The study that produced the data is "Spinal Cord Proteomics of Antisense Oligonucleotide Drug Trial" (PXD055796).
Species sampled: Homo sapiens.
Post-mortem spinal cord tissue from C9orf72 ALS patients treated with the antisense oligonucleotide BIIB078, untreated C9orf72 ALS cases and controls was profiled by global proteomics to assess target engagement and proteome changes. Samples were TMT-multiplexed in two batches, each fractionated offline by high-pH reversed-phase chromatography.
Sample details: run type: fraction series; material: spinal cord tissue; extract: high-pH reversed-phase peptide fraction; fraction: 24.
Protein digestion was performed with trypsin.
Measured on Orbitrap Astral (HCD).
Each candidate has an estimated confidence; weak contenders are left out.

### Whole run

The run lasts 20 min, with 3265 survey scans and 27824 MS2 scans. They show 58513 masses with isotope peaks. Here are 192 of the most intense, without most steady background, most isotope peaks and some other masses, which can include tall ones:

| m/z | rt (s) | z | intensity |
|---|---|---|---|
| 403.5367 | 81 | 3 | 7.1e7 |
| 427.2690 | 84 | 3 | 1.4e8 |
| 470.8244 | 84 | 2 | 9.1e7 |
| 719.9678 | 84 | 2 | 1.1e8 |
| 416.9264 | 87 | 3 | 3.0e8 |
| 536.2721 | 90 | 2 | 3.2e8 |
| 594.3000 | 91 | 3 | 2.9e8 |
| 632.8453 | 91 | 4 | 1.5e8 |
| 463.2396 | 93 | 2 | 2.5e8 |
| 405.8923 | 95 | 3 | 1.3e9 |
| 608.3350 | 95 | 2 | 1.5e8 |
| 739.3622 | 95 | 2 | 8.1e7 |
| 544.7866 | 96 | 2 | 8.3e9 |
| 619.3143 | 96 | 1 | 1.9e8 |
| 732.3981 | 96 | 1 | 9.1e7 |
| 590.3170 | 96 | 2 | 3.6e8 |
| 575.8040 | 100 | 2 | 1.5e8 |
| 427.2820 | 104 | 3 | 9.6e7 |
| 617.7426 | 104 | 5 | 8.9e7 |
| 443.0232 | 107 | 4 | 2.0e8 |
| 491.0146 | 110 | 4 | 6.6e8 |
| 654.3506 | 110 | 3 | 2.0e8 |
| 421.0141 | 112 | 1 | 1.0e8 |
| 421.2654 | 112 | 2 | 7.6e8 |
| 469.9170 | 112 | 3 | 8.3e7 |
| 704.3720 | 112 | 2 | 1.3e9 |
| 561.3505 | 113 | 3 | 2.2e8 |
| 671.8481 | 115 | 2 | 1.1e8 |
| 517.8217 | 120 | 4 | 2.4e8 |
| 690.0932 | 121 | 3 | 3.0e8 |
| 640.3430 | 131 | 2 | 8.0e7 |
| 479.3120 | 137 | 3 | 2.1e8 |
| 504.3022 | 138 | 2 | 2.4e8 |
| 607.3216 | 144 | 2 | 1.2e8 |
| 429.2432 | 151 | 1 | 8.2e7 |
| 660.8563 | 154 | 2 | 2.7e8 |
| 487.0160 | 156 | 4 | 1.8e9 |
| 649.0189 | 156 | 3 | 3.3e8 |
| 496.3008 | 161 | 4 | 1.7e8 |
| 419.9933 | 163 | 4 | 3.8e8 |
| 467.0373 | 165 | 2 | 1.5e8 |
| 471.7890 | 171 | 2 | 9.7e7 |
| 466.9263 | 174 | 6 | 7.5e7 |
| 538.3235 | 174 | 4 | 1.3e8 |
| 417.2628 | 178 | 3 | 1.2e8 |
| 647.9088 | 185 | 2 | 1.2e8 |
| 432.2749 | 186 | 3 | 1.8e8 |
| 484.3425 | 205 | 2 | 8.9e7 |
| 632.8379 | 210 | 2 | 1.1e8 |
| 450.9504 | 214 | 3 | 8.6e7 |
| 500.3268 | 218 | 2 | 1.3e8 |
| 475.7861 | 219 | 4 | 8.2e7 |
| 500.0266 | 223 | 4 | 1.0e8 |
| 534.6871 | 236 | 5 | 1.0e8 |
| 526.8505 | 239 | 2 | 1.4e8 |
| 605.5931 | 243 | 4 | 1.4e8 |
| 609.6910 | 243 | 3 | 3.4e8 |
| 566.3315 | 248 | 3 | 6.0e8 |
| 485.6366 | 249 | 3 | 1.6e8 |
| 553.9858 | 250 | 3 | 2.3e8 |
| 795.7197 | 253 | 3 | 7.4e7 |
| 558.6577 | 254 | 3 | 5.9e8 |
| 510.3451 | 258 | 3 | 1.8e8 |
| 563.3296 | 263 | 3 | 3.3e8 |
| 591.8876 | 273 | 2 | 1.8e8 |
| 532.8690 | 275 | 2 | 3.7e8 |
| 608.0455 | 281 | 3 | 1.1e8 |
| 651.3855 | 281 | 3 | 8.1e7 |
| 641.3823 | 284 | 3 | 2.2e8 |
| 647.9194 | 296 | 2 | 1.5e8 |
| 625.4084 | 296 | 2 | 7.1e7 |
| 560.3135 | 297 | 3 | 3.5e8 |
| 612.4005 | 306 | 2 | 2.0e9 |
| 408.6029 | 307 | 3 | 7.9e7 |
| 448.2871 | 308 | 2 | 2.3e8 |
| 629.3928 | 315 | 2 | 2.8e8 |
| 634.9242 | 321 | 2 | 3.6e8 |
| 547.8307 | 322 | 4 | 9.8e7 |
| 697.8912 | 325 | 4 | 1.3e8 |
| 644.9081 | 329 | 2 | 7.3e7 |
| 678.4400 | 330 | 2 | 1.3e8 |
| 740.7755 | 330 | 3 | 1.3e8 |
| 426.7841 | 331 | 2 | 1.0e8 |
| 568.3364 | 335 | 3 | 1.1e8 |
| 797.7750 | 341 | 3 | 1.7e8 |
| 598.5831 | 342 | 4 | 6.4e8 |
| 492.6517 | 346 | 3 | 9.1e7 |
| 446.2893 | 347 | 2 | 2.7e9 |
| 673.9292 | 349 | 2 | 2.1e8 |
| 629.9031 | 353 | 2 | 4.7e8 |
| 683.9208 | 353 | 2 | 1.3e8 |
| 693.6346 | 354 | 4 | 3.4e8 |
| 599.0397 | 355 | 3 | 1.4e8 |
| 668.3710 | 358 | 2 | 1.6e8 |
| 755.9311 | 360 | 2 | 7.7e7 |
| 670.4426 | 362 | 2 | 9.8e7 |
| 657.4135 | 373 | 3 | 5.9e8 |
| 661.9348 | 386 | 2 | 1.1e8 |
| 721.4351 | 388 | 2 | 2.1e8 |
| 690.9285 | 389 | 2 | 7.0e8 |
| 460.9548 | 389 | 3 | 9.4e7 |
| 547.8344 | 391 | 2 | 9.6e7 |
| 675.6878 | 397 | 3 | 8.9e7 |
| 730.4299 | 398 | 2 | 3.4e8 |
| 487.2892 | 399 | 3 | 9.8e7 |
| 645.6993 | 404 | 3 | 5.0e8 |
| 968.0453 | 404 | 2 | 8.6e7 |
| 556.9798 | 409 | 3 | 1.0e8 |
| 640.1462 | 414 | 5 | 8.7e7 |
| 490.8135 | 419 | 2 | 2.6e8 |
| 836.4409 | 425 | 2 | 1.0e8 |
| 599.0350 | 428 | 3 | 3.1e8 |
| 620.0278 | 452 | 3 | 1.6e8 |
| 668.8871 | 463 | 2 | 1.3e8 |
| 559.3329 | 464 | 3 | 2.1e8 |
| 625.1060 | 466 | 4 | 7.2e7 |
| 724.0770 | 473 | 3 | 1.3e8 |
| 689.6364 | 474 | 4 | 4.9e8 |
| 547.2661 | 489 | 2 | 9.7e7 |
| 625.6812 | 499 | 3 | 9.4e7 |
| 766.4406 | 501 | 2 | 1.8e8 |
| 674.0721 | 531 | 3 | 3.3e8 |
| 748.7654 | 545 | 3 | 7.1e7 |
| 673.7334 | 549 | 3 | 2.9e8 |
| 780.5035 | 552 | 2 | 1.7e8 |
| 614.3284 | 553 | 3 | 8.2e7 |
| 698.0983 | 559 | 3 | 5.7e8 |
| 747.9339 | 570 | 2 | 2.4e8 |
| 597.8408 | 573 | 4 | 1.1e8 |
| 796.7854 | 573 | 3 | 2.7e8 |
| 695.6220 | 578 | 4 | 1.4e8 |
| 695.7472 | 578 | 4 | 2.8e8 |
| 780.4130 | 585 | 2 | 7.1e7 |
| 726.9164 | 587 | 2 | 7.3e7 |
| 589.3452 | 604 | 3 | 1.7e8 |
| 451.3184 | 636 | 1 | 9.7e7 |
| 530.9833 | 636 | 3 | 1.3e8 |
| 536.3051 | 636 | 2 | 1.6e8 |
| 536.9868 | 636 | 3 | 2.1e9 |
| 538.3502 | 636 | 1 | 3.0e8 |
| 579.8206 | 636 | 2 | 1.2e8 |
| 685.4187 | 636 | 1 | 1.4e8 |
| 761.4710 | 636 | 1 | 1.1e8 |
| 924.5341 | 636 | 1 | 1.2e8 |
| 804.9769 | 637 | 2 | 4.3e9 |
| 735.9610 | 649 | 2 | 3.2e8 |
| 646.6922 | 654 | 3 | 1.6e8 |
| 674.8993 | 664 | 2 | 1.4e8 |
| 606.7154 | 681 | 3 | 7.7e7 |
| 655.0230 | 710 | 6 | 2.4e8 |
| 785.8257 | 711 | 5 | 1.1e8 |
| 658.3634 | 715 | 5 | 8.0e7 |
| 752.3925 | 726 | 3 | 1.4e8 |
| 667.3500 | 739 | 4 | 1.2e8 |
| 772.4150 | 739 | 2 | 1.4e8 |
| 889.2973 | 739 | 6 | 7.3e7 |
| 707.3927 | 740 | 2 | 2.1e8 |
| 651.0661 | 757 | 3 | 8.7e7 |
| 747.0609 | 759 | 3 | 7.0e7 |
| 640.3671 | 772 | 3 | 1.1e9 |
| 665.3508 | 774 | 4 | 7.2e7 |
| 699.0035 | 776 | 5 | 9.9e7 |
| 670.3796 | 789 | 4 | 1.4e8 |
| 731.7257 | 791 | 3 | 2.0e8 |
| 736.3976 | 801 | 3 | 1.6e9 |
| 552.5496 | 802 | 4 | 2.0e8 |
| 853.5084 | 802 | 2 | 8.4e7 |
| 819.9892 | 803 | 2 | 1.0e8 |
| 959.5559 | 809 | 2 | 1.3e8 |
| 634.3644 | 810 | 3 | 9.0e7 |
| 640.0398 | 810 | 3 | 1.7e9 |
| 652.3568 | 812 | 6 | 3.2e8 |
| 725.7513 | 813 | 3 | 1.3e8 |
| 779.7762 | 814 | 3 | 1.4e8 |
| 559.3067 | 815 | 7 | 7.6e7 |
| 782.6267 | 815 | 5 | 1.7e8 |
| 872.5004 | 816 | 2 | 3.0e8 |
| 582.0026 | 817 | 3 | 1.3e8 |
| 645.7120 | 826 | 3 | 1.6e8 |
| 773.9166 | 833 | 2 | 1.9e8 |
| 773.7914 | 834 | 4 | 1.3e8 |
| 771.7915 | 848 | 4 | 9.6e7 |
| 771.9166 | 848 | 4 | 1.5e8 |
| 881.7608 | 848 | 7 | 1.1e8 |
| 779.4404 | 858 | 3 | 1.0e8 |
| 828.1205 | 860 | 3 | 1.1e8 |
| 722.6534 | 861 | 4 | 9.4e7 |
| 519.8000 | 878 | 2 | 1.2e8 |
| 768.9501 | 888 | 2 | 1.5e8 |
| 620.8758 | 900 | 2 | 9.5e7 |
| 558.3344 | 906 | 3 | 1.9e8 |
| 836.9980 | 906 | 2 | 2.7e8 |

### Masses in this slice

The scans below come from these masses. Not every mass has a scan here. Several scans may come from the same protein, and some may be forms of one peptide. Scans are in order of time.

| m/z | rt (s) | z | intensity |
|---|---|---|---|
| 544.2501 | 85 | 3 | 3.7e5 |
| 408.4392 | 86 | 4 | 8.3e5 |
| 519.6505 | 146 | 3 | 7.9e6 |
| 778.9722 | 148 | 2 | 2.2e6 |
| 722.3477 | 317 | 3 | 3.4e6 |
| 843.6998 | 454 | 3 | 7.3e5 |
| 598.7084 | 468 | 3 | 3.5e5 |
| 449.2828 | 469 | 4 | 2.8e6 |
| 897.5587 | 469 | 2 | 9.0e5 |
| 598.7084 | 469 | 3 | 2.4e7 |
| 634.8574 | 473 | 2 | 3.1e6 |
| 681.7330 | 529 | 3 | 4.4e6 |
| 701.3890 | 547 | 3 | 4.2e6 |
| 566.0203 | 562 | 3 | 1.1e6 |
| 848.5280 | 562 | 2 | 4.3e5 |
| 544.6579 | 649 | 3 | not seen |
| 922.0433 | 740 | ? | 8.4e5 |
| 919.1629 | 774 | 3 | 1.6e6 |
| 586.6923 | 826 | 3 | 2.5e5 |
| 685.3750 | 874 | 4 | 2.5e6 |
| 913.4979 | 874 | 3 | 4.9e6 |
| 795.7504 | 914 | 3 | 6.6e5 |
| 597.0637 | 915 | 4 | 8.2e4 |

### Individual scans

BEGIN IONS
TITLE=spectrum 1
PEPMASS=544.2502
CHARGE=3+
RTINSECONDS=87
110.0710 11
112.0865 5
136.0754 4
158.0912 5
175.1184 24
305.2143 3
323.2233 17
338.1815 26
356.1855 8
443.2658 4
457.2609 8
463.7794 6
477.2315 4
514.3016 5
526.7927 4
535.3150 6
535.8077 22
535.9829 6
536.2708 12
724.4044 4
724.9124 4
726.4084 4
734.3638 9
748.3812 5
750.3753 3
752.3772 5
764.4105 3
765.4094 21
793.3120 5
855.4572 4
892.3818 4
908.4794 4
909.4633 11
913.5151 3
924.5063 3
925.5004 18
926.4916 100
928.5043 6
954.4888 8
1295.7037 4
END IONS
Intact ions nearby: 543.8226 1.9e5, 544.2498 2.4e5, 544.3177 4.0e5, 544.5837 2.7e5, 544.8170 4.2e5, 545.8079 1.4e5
Rank 1: (+304.21)-HC(+57.02)HVDVDEC(+57.02)R
Estimated confidence: 90%
Source protein: Epidermal growth factor-like protein 8 (EGFL8, Q99944)
Peaks accounted for: 175.1184 -> y1 | 793.3120 -> y6 | 892.3818 -> y7 | 477.2315 -> b5^2+ | 158.0912 -> y1-17 | 110.0710 -> immonium H | 112.0865 -> immonium R-17 | 305.2143 -> cleaved tag

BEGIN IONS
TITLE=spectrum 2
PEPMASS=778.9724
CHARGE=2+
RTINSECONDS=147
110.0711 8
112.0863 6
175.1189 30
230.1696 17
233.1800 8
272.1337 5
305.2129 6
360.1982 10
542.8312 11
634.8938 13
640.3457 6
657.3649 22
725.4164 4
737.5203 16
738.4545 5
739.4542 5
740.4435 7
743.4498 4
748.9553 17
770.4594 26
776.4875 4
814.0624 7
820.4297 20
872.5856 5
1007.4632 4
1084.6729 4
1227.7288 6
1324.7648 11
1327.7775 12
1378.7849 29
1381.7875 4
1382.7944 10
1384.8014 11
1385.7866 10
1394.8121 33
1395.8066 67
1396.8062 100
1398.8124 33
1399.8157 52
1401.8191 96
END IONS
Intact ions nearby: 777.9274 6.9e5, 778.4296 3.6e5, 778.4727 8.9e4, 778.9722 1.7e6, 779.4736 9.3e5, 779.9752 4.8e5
Rank 1: (+304.21)-K(+304.21)YPSLANR
Estimated confidence: 99%
Source protein: Dynamin-1-like protein (DNM1L, O00429)
Peaks accounted for: 175.1189 -> y1 | 360.1982 -> y3 | 657.3649 -> y6 | 820.4297 -> y7 | 737.5203 -> b1 | 1084.6729 -> b4 | 542.8312 -> b4^2+ | 634.8938 -> b6^2+ | 272.1337 -> y2-17 | 640.3457 -> y6-17 | 872.5856 -> a2 | 770.4594 -> precursor-17^2+ | 112.0863 -> immonium R-17 | 305.2129 -> cleaved tag

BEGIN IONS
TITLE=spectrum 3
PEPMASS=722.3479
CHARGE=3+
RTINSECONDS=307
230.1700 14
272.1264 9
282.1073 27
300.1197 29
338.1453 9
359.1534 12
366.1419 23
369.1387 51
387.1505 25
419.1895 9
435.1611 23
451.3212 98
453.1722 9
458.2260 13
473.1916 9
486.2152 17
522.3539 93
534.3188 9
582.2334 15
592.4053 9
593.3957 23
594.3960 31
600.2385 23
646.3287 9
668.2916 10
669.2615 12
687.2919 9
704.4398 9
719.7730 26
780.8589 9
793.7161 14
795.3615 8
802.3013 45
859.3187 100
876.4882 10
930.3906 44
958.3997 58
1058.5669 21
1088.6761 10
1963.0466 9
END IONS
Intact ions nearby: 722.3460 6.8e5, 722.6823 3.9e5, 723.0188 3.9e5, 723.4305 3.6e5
Rank 1: (+42.01)-ADHSFSDGVPSDSVEAAK(+304.21)
Estimated confidence: 99%
Source protein: Nucleosome assembly protein 1-like 4 (NAP1L4, Q99733)
Peaks accounted for: 451.3212 -> y1 | 522.3539 -> y2 | 593.3957 -> y3 | 646.3287 -> y16^3+ | 366.1419 -> b3 | 453.1722 -> b4 | 600.2385 -> b5 | 802.3013 -> b7 | 859.3187 -> b8 | 958.3997 -> b9 | 704.4398 -> y4-18 | 435.1611 -> b4-18 | 582.2334 -> b5-18 | 669.2615 -> b6-18 | 338.1453 -> a3 | 930.3906 -> a9 | 272.1264 -> int. DGV | 282.1073 -> int. PSD-18 | 300.1197 -> int. PSD | 387.1505 -> int. PSDS

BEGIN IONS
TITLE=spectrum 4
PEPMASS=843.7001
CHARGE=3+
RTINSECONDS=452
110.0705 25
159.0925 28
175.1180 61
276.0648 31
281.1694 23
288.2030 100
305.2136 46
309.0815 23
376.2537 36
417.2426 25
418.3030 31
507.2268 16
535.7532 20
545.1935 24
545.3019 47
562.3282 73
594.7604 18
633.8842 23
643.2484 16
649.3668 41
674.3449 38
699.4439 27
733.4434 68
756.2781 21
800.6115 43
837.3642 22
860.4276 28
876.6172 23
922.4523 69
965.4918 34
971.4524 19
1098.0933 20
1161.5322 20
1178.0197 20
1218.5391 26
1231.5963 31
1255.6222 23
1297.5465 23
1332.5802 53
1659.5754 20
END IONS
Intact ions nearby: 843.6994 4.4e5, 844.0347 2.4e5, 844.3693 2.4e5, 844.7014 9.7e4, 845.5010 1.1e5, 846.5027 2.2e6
Rank 1: (+304.21)-AWSTGDC(+57.02)DNGGDEWEQEIR
Estimated confidence: 99%
Source protein: Serine/threonine-protein phosphatase CPPED1 (CPPED1, Q9BRF8)
Peaks accounted for: 175.1180 -> y1 | 288.2030 -> y2 | 417.2426 -> y3 | 545.3019 -> y4 | 674.3449 -> y5 | 860.4276 -> y6 | 1161.5322 -> y9 | 1218.5391 -> y10 | 1332.5802 -> y11 | 376.2537 -> b1 | 562.3282 -> b2 | 649.3668 -> b3 | 922.4523 -> b6 | 971.4524 -> y7-18 | 276.0648 -> int. DC(+57.02) | 159.0925 -> immonium W | 305.2136 -> cleaved tag

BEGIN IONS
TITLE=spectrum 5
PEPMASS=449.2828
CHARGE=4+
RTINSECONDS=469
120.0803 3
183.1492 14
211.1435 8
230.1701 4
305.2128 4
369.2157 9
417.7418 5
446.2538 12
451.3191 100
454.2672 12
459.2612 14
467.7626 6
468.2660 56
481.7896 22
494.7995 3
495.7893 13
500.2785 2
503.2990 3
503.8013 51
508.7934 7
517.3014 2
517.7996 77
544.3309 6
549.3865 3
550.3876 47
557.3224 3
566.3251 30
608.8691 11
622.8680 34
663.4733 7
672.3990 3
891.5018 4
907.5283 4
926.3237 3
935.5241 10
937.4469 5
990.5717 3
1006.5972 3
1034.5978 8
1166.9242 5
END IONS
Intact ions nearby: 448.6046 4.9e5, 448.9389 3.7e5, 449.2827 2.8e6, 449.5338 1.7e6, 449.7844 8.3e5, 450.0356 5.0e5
Rank 1: (+304.21)-REFPTVPLVK(+304.21)
Estimated confidence: 99%
Source protein: UTP--glucose-1-phosphate uridylyltransferase (UGP2, Q16851)
Peaks accounted for: 451.3191 -> y1 | 550.3876 -> y2 | 663.4733 -> y3 | 369.2157 -> b3^2+ | 417.7418 -> b4^2+ | 935.5241 -> b5 | 468.2660 -> b5^2+ | 1034.5978 -> b6 | 517.7996 -> b6^2+ | 566.3251 -> b7^2+ | 622.8680 -> b8^2+ | 672.3990 -> b9^2+ | 459.2612 -> b5-18^2+ | 508.7934 -> b6-18^2+ | 557.3224 -> b7-18^2+ | 907.5283 -> a5 | 1006.5972 -> a6 | 183.1492 -> int. PL-28 | 211.1435 -> int. PL | 120.0803 -> immonium F | 305.2128 -> cleaved tag

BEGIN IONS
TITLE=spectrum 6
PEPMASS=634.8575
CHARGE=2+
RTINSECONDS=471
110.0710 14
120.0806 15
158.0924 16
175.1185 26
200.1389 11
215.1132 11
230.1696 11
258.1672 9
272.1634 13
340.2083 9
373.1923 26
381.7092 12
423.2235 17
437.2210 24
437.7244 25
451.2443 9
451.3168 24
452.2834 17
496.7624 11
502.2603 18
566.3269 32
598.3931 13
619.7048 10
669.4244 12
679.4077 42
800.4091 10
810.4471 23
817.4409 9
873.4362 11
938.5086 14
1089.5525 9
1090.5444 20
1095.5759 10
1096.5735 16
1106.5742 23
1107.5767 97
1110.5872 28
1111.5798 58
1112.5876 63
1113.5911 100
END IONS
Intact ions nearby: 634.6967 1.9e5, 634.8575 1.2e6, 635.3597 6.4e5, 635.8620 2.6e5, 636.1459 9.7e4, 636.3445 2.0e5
Rank 1: (+304.21)-FNLMQVGR
Estimated confidence: 99%
Source protein: GTPase-activating protein and VPS9 domain-containing protein 1 (GAPVD1, Q14C86)
Peaks accounted for: 175.1185 -> y1 | 817.4409 -> y7 | 452.2834 -> b1 | 566.3269 -> b2 | 679.4077 -> b3 | 810.4471 -> b4 | 938.5086 -> b5 | 158.0924 -> y1-17 | 215.1132 -> y2-17 | 800.4091 -> y7-17 | 373.1923 -> int. LMQ | 120.0806 -> immonium F

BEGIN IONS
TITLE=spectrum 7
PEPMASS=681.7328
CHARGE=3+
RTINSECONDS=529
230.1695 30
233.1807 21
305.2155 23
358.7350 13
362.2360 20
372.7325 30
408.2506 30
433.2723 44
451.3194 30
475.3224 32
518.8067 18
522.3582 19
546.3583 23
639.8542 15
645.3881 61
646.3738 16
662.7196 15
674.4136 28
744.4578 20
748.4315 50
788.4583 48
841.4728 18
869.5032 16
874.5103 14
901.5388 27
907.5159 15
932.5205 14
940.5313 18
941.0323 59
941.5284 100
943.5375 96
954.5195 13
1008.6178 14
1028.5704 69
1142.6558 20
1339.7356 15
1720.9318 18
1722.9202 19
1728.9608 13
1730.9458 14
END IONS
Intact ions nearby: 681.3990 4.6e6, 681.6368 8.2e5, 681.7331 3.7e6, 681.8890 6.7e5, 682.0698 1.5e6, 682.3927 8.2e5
Rank 1: (+304.21)-LGPESLINDVLAELVR picked at isotope +1
Estimated confidence: 55%
Other contenders: anything else [45%]
Source protein: Probable ribonuclease ZC3H12B (ZC3H12B, Q5HYM0), if the peptide is right
Peaks accounted for: 1028.5704 -> y9 | 475.3224 -> b2 | 788.4583 -> b5 | 901.5388 -> b6 | 305.2155 -> cleaved tag

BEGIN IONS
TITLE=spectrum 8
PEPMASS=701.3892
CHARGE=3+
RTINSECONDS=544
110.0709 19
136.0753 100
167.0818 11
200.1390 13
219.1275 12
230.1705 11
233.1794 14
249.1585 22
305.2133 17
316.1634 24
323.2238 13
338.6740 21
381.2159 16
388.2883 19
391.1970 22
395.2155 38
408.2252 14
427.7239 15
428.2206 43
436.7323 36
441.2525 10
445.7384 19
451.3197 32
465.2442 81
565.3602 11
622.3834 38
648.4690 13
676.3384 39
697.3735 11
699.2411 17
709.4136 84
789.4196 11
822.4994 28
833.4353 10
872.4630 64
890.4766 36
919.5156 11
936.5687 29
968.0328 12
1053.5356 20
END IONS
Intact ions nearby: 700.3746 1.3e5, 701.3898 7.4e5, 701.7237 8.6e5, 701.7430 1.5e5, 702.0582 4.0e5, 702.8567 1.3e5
Rank 1: (+304.21)-C(+57.02)PNLTYLNLSGNK(+304.21)
Estimated confidence: 99%
Source protein: Acidic leucine-rich nuclear phosphoprotein 32 family member E (ANP32E, Q9BTT0)
Peaks accounted for: 451.3197 -> y1 | 565.3602 -> y2 | 622.3834 -> y3 | 709.4136 -> y4 | 822.4994 -> y5 | 465.2442 -> b1 | 676.3384 -> b3 | 789.4196 -> b4 | 890.4766 -> b5 | 1053.5356 -> b6 | 919.5156 -> y6-17 | 872.4630 -> b5-18 | 391.1970 -> int. YLN | 136.0753 -> immonium Y | 305.2133 -> cleaved tag

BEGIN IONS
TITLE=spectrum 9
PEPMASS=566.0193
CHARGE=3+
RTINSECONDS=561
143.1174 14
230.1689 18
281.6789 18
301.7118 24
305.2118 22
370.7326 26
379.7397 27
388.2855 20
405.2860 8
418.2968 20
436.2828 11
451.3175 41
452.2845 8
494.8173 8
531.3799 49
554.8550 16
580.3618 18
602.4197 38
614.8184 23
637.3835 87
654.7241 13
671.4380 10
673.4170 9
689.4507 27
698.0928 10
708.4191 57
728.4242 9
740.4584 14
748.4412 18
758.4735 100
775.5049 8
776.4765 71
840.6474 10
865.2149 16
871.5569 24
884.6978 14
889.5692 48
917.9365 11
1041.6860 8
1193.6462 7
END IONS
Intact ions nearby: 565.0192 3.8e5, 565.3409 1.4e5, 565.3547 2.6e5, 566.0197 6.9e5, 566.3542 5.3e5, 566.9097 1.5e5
Rank 1: (+304.21)-LIASSLVAGEK(+304.21)
Estimated confidence: 99%
Source protein: GTPase-activating protein and VPS9 domain-containing protein 1 (GAPVD1, Q14C86)
Peaks accounted for: 451.3175 -> y1 | 580.3618 -> y2 | 637.3835 -> y3 | 708.4191 -> y4 | 418.2968 -> b1 | 531.3799 -> b2 | 602.4197 -> b3 | 689.4507 -> b4 | 776.4765 -> b5 | 889.5692 -> b6 | 281.6789 -> y2-18^2+ | 671.4380 -> b4-18 | 758.4735 -> b5-18 | 871.5569 -> b6-18 | 305.2118 -> cleaved tag

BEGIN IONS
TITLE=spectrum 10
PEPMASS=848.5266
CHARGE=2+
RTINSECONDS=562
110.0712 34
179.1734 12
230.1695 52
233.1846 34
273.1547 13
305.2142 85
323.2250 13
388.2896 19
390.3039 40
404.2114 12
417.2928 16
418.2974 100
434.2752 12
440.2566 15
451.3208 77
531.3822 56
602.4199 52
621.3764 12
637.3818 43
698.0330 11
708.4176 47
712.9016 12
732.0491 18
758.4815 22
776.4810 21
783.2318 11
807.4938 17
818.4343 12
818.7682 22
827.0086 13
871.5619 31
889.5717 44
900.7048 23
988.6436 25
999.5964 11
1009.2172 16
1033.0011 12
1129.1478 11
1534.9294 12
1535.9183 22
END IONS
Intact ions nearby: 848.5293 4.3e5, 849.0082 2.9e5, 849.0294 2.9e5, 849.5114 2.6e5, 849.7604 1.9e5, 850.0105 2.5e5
The same neutral mass as scan 9, in a different charge state and at about the same time. Shared peaks include that scan's b1, b2, b3, b5, b6, y1, y3 and y4.
Rank 1: (+304.21)-LIASSLVAGEK(+304.21)
Estimated confidence: 99%
Source protein: GTPase-activating protein and VPS9 domain-containing protein 1 (GAPVD1, Q14C86)
Peaks accounted for: 451.3208 -> y1 | 637.3818 -> y3 | 708.4176 -> y4 | 807.4938 -> y5 | 418.2974 -> b1 | 531.3822 -> b2 | 602.4199 -> b3 | 776.4810 -> b5 | 889.5717 -> b6 | 988.6436 -> b7 | 758.4815 -> b5-18 | 871.5619 -> b6-18 | 390.3039 -> a1 | 305.2142 -> cleaved tag

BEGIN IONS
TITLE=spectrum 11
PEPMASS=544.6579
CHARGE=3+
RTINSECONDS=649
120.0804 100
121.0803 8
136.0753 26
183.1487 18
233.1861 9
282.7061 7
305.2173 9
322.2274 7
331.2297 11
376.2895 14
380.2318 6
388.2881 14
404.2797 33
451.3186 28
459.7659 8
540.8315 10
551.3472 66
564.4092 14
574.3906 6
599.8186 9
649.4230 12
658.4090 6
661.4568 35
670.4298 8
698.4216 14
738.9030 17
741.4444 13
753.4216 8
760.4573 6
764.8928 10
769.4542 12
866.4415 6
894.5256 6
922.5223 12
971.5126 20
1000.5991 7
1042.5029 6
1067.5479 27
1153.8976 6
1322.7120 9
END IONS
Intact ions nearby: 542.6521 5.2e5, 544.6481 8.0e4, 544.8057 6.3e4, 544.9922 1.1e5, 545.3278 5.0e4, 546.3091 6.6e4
Rank 1: (+304.21)-VFFASDPIK(+304.21)
Estimated confidence: 99%
Source protein: Ethanolamine-phosphate phospho-lyase (ETNPPL, Q8TBG4)
Peaks accounted for: 451.3186 -> y1 | 564.4092 -> y2 | 282.7061 -> y2^2+ | 661.4568 -> y3 | 331.2297 -> y3^2+ | 404.2797 -> b1 | 551.3472 -> b2 | 698.4216 -> b3 | 769.4542 -> b4 | 971.5126 -> b6 | 380.2318 -> y4-17^2+ | 376.2895 -> a1 | 670.4298 -> a3 | 120.0804 -> immonium F

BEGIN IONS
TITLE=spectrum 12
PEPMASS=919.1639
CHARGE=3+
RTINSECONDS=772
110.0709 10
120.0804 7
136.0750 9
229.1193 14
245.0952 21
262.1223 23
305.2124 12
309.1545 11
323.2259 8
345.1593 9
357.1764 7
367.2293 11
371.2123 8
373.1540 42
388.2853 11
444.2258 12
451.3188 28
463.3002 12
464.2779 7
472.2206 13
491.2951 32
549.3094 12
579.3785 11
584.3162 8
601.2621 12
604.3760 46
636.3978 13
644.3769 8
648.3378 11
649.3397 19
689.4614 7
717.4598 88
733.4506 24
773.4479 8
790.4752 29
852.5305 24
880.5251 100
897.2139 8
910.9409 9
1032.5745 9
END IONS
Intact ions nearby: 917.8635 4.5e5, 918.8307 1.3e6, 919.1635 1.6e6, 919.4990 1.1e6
Rank 1: (+304.21)-WLLYPM(+15.99)QVELEGGQGPGQK(+304.21) picked at isotope +1
Estimated confidence: 90%
Other contenders: (+304.21)-WLLYP(+15.99)MQVELEGGQGPGQK(+304.21) picked at isotope +1 [5%]
Positional isomers that this scan does not fully resolve.
Source protein: Integrin alpha-7 (ITGA7, Q13683)
Fragments explained for the leading candidate: 451.3188 -> y1 | 579.3785 -> y2 | 636.3978 -> y3 | 733.4506 -> y4 | 367.2293 -> y4^2+ | 790.4752 -> y5 | 1032.5745 -> y8 | 491.2951 -> b1 | 604.3760 -> b2 | 717.4598 -> b3 | 880.5251 -> b4 | 773.4479 -> y5-17 | 463.3002 -> a1 | 689.4614 -> a3 | 852.5305 -> a4 | 229.1193 -> int. VE | 245.0952 -> int. PM(+15.99) | 357.1764 -> int. QVE | 373.1540 -> int. PM(+15.99)Q | 472.2206 -> int. PM(+15.99)QV | 601.2621 -> int. PM(+15.99)QVE | 136.0750 -> immonium Y | 305.2124 -> cleaved tag

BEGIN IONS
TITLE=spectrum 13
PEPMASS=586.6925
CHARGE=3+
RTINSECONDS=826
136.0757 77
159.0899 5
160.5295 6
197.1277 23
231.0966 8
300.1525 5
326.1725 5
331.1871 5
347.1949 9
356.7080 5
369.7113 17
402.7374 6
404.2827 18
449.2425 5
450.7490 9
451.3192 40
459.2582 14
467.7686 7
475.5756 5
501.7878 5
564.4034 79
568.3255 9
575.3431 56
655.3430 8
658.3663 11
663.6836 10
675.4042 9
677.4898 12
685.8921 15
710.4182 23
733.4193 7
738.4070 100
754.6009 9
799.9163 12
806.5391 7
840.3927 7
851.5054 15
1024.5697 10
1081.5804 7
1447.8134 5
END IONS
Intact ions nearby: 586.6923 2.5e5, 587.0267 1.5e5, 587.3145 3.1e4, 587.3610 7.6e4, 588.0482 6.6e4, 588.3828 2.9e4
Rank 1: (+304.21)-VGNYLTELLK(+304.21)
Estimated confidence: 99%
Source protein: Ethanolamine-phosphate phospho-lyase (ETNPPL, Q8TBG4)
Peaks accounted for: 451.3192 -> y1 | 564.4034 -> y2 | 677.4898 -> y3 | 806.5391 -> y4 | 404.2827 -> b1 | 575.3431 -> b3 | 738.4070 -> b4 | 851.5054 -> b5 | 1081.5804 -> b7 | 710.4182 -> a4 | 231.0966 -> int. TE | 136.0757 -> immonium Y

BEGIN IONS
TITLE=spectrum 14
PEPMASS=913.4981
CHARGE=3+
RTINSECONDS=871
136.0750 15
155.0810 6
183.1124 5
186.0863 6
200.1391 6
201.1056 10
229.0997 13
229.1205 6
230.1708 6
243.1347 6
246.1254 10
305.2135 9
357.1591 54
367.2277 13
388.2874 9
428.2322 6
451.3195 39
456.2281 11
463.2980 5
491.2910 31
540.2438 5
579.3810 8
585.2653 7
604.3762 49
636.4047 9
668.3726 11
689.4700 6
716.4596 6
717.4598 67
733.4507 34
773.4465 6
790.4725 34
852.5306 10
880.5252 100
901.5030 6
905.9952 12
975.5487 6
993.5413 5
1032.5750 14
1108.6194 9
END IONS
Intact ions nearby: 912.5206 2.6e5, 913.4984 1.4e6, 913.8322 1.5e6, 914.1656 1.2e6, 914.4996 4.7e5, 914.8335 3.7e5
Rank 1: (+304.21)-WLLYPMQVELEGGQGPGQK(+304.21)
Estimated confidence: 99%
Source protein: Integrin alpha-7 (ITGA7, Q13683)
Peaks accounted for: 451.3195 -> y1 | 579.3810 -> y2 | 636.4047 -> y3 | 733.4507 -> y4 | 367.2277 -> y4^2+ | 790.4725 -> y5 | 975.5487 -> y7 | 1032.5750 -> y8 | 491.2910 -> b1 | 604.3762 -> b2 | 717.4598 -> b3 | 880.5252 -> b4 | 1108.6194 -> b6 | 773.4465 -> y5-17 | 901.5030 -> y6-17 | 463.2980 -> a1 | 689.4700 -> a3 | 852.5306 -> a4 | 155.0810 -> int. GP | 186.0863 -> int. GQ | 201.1056 -> int. PM-28 | 229.0997 -> int. PM | 243.1347 -> int. EL | 357.1591 -> int. PMQ | 456.2281 -> int. PMQV | 585.2653 -> int. PMQVE | 136.0750 -> immonium Y | 305.2135 -> cleaved tag

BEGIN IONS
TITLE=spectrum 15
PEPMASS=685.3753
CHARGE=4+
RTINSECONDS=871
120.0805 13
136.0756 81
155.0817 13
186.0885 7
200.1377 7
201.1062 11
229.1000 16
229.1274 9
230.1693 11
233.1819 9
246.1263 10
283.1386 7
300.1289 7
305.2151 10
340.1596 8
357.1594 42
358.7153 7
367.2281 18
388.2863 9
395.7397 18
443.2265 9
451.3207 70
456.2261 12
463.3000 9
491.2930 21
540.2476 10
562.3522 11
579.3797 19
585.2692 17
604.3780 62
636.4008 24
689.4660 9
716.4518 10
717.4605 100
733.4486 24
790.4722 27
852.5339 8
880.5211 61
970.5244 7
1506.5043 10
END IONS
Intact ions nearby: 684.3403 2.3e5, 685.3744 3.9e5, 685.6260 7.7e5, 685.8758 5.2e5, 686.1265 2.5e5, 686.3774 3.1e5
The same neutral mass as scan 14, at another charge and at about the same time. Recurring here: that scan's b3, b4, y1, y2, y3, y4, y4^2+ and y5.
Rank 1: (+304.21)-WLLYPMQVELEGGQGPGQK(+304.21)
Estimated confidence: 99%
Source protein: Integrin alpha-7 (ITGA7, Q13683)
Peaks accounted for: 451.3207 -> y1 | 579.3797 -> y2 | 636.4008 -> y3 | 733.4486 -> y4 | 367.2281 -> y4^2+ | 790.4722 -> y5 | 395.7397 -> y5^2+ | 491.2930 -> b1 | 604.3780 -> b2 | 717.4605 -> b3 | 880.5211 -> b4 | 562.3522 -> y2-17 | 358.7153 -> y4-17^2+ | 463.3000 -> a1 | 689.4660 -> a3 | 852.5339 -> a4 | 155.0817 -> int. GP | 186.0885 -> int. GQ | 201.1062 -> int. PM-28 | 229.1000 -> int. PM | 283.1386 -> int. QGP | 300.1289 -> int. GGQG | 340.1596 -> int. GQGP | 357.1594 -> int. PMQ | 456.2261 -> int. PMQV | 585.2692 -> int. PMQVE | 136.0756 -> immonium Y | 305.2151 -> cleaved tag

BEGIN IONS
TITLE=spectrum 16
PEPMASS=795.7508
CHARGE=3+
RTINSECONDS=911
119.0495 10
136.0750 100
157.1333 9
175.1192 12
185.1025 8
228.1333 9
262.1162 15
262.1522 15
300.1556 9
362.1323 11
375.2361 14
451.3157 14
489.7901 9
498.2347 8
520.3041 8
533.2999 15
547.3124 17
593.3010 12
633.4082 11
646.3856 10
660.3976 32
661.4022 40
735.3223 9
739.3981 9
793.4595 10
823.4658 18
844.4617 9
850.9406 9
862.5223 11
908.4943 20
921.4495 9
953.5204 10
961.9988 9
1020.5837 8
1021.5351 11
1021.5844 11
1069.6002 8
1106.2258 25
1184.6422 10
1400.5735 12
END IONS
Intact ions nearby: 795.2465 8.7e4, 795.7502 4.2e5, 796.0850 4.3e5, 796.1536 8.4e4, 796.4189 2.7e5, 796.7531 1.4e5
Rank 1: (+304.21)-NQLYESYYLNFISAISR
Estimated confidence: 99%
Source protein: Sec1 family domain-containing protein 1 (SCFD1, Q8WVM8)
Peaks accounted for: 175.1192 -> y1 | 262.1522 -> y2 | 375.2361 -> y3 | 533.2999 -> y5 | 646.3856 -> y6 | 793.4595 -> y7 | 1020.5837 -> y9 | 547.3124 -> b2 | 660.3976 -> b3 | 823.4658 -> b4 | 1021.5351 -> b6-18 | 228.1333 -> int. LN | 136.0750 -> immonium Y

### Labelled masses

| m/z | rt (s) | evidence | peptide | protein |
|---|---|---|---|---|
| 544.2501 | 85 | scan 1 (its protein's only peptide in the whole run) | (+304.21)-HC(+57.02)HVDVDEC(+57.02)R | EGFL8 (rests on one peptide) |
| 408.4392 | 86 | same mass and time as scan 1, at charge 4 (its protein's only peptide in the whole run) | (+304.21)-HC(+57.02)HVDVDEC(+57.02)R | EGFL8 (rests on one peptide) |
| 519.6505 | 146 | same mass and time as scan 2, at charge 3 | (+304.21)-K(+304.21)YPSLANR | DNM1L |
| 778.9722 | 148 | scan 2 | (+304.21)-K(+304.21)YPSLANR | DNM1L |
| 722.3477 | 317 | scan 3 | (+42.01)-ADHSFSDGVPSDSVEAAK(+304.21) | NAP1L4 |
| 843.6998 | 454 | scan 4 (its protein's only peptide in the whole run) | (+304.21)-AWSTGDC(+57.02)DNGGDEWEQEIR | CPPED1 (rests on one peptide) |
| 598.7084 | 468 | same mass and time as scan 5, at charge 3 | (+304.21)-REFPTVPLVK(+304.21) | UGP2 |
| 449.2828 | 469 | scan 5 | (+304.21)-REFPTVPLVK(+304.21) | UGP2 |
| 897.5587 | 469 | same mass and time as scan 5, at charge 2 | (+304.21)-REFPTVPLVK(+304.21) | UGP2 |
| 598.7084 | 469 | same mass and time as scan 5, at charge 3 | (+304.21)-REFPTVPLVK(+304.21) | UGP2 |
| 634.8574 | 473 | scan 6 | (+304.21)-FNLMQVGR | GAPVD1 |
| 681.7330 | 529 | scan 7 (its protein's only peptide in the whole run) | (+304.21)-LGPESLINDVLAELVR picked at isotope +1 (uncertain) | ZC3H12B, if the peptide is right (rests on one peptide) |
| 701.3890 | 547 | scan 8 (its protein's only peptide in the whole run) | (+304.21)-C(+57.02)PNLTYLNLSGNK(+304.21) | ANP32E (rests on one peptide) |
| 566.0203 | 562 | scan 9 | (+304.21)-LIASSLVAGEK(+304.21) | GAPVD1 |
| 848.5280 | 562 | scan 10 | (+304.21)-LIASSLVAGEK(+304.21) | GAPVD1 |
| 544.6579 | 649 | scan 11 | (+304.21)-VFFASDPIK(+304.21) | ETNPPL |
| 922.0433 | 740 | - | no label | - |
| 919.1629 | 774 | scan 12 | (+304.21)-WLLYPM(+15.99)QVELEGGQGPGQK(+304.21) picked at isotope +1 (site uncertain) | ITGA7 |
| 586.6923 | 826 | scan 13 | (+304.21)-VGNYLTELLK(+304.21) | ETNPPL |
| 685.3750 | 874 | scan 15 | (+304.21)-WLLYPMQVELEGGQGPGQK(+304.21) | ITGA7 |
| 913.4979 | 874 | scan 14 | (+304.21)-WLLYPMQVELEGGQGPGQK(+304.21) | ITGA7 |
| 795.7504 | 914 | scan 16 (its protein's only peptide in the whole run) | (+304.21)-NQLYESYYLNFISAISR | SCFD1 (rests on one peptide) |
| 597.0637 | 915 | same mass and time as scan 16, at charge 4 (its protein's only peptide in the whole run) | (+304.21)-NQLYESYYLNFISAISR | SCFD1 (rests on one peptide) |

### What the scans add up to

- Scans 6, 9 and 10: 2 peptides of GTPase-activating protein and VPS9 domain-containing protein 1 (GAPVD1, Q14C86). These scans cover residues 109-119 and 339-346 of its 1478 residues.
- Scans 11 and 13: 2 peptides of Ethanolamine-phosphate phospho-lyase (ETNPPL, Q8TBG4). These scans cover residues 24-32 and 339-348 of its 499 residues.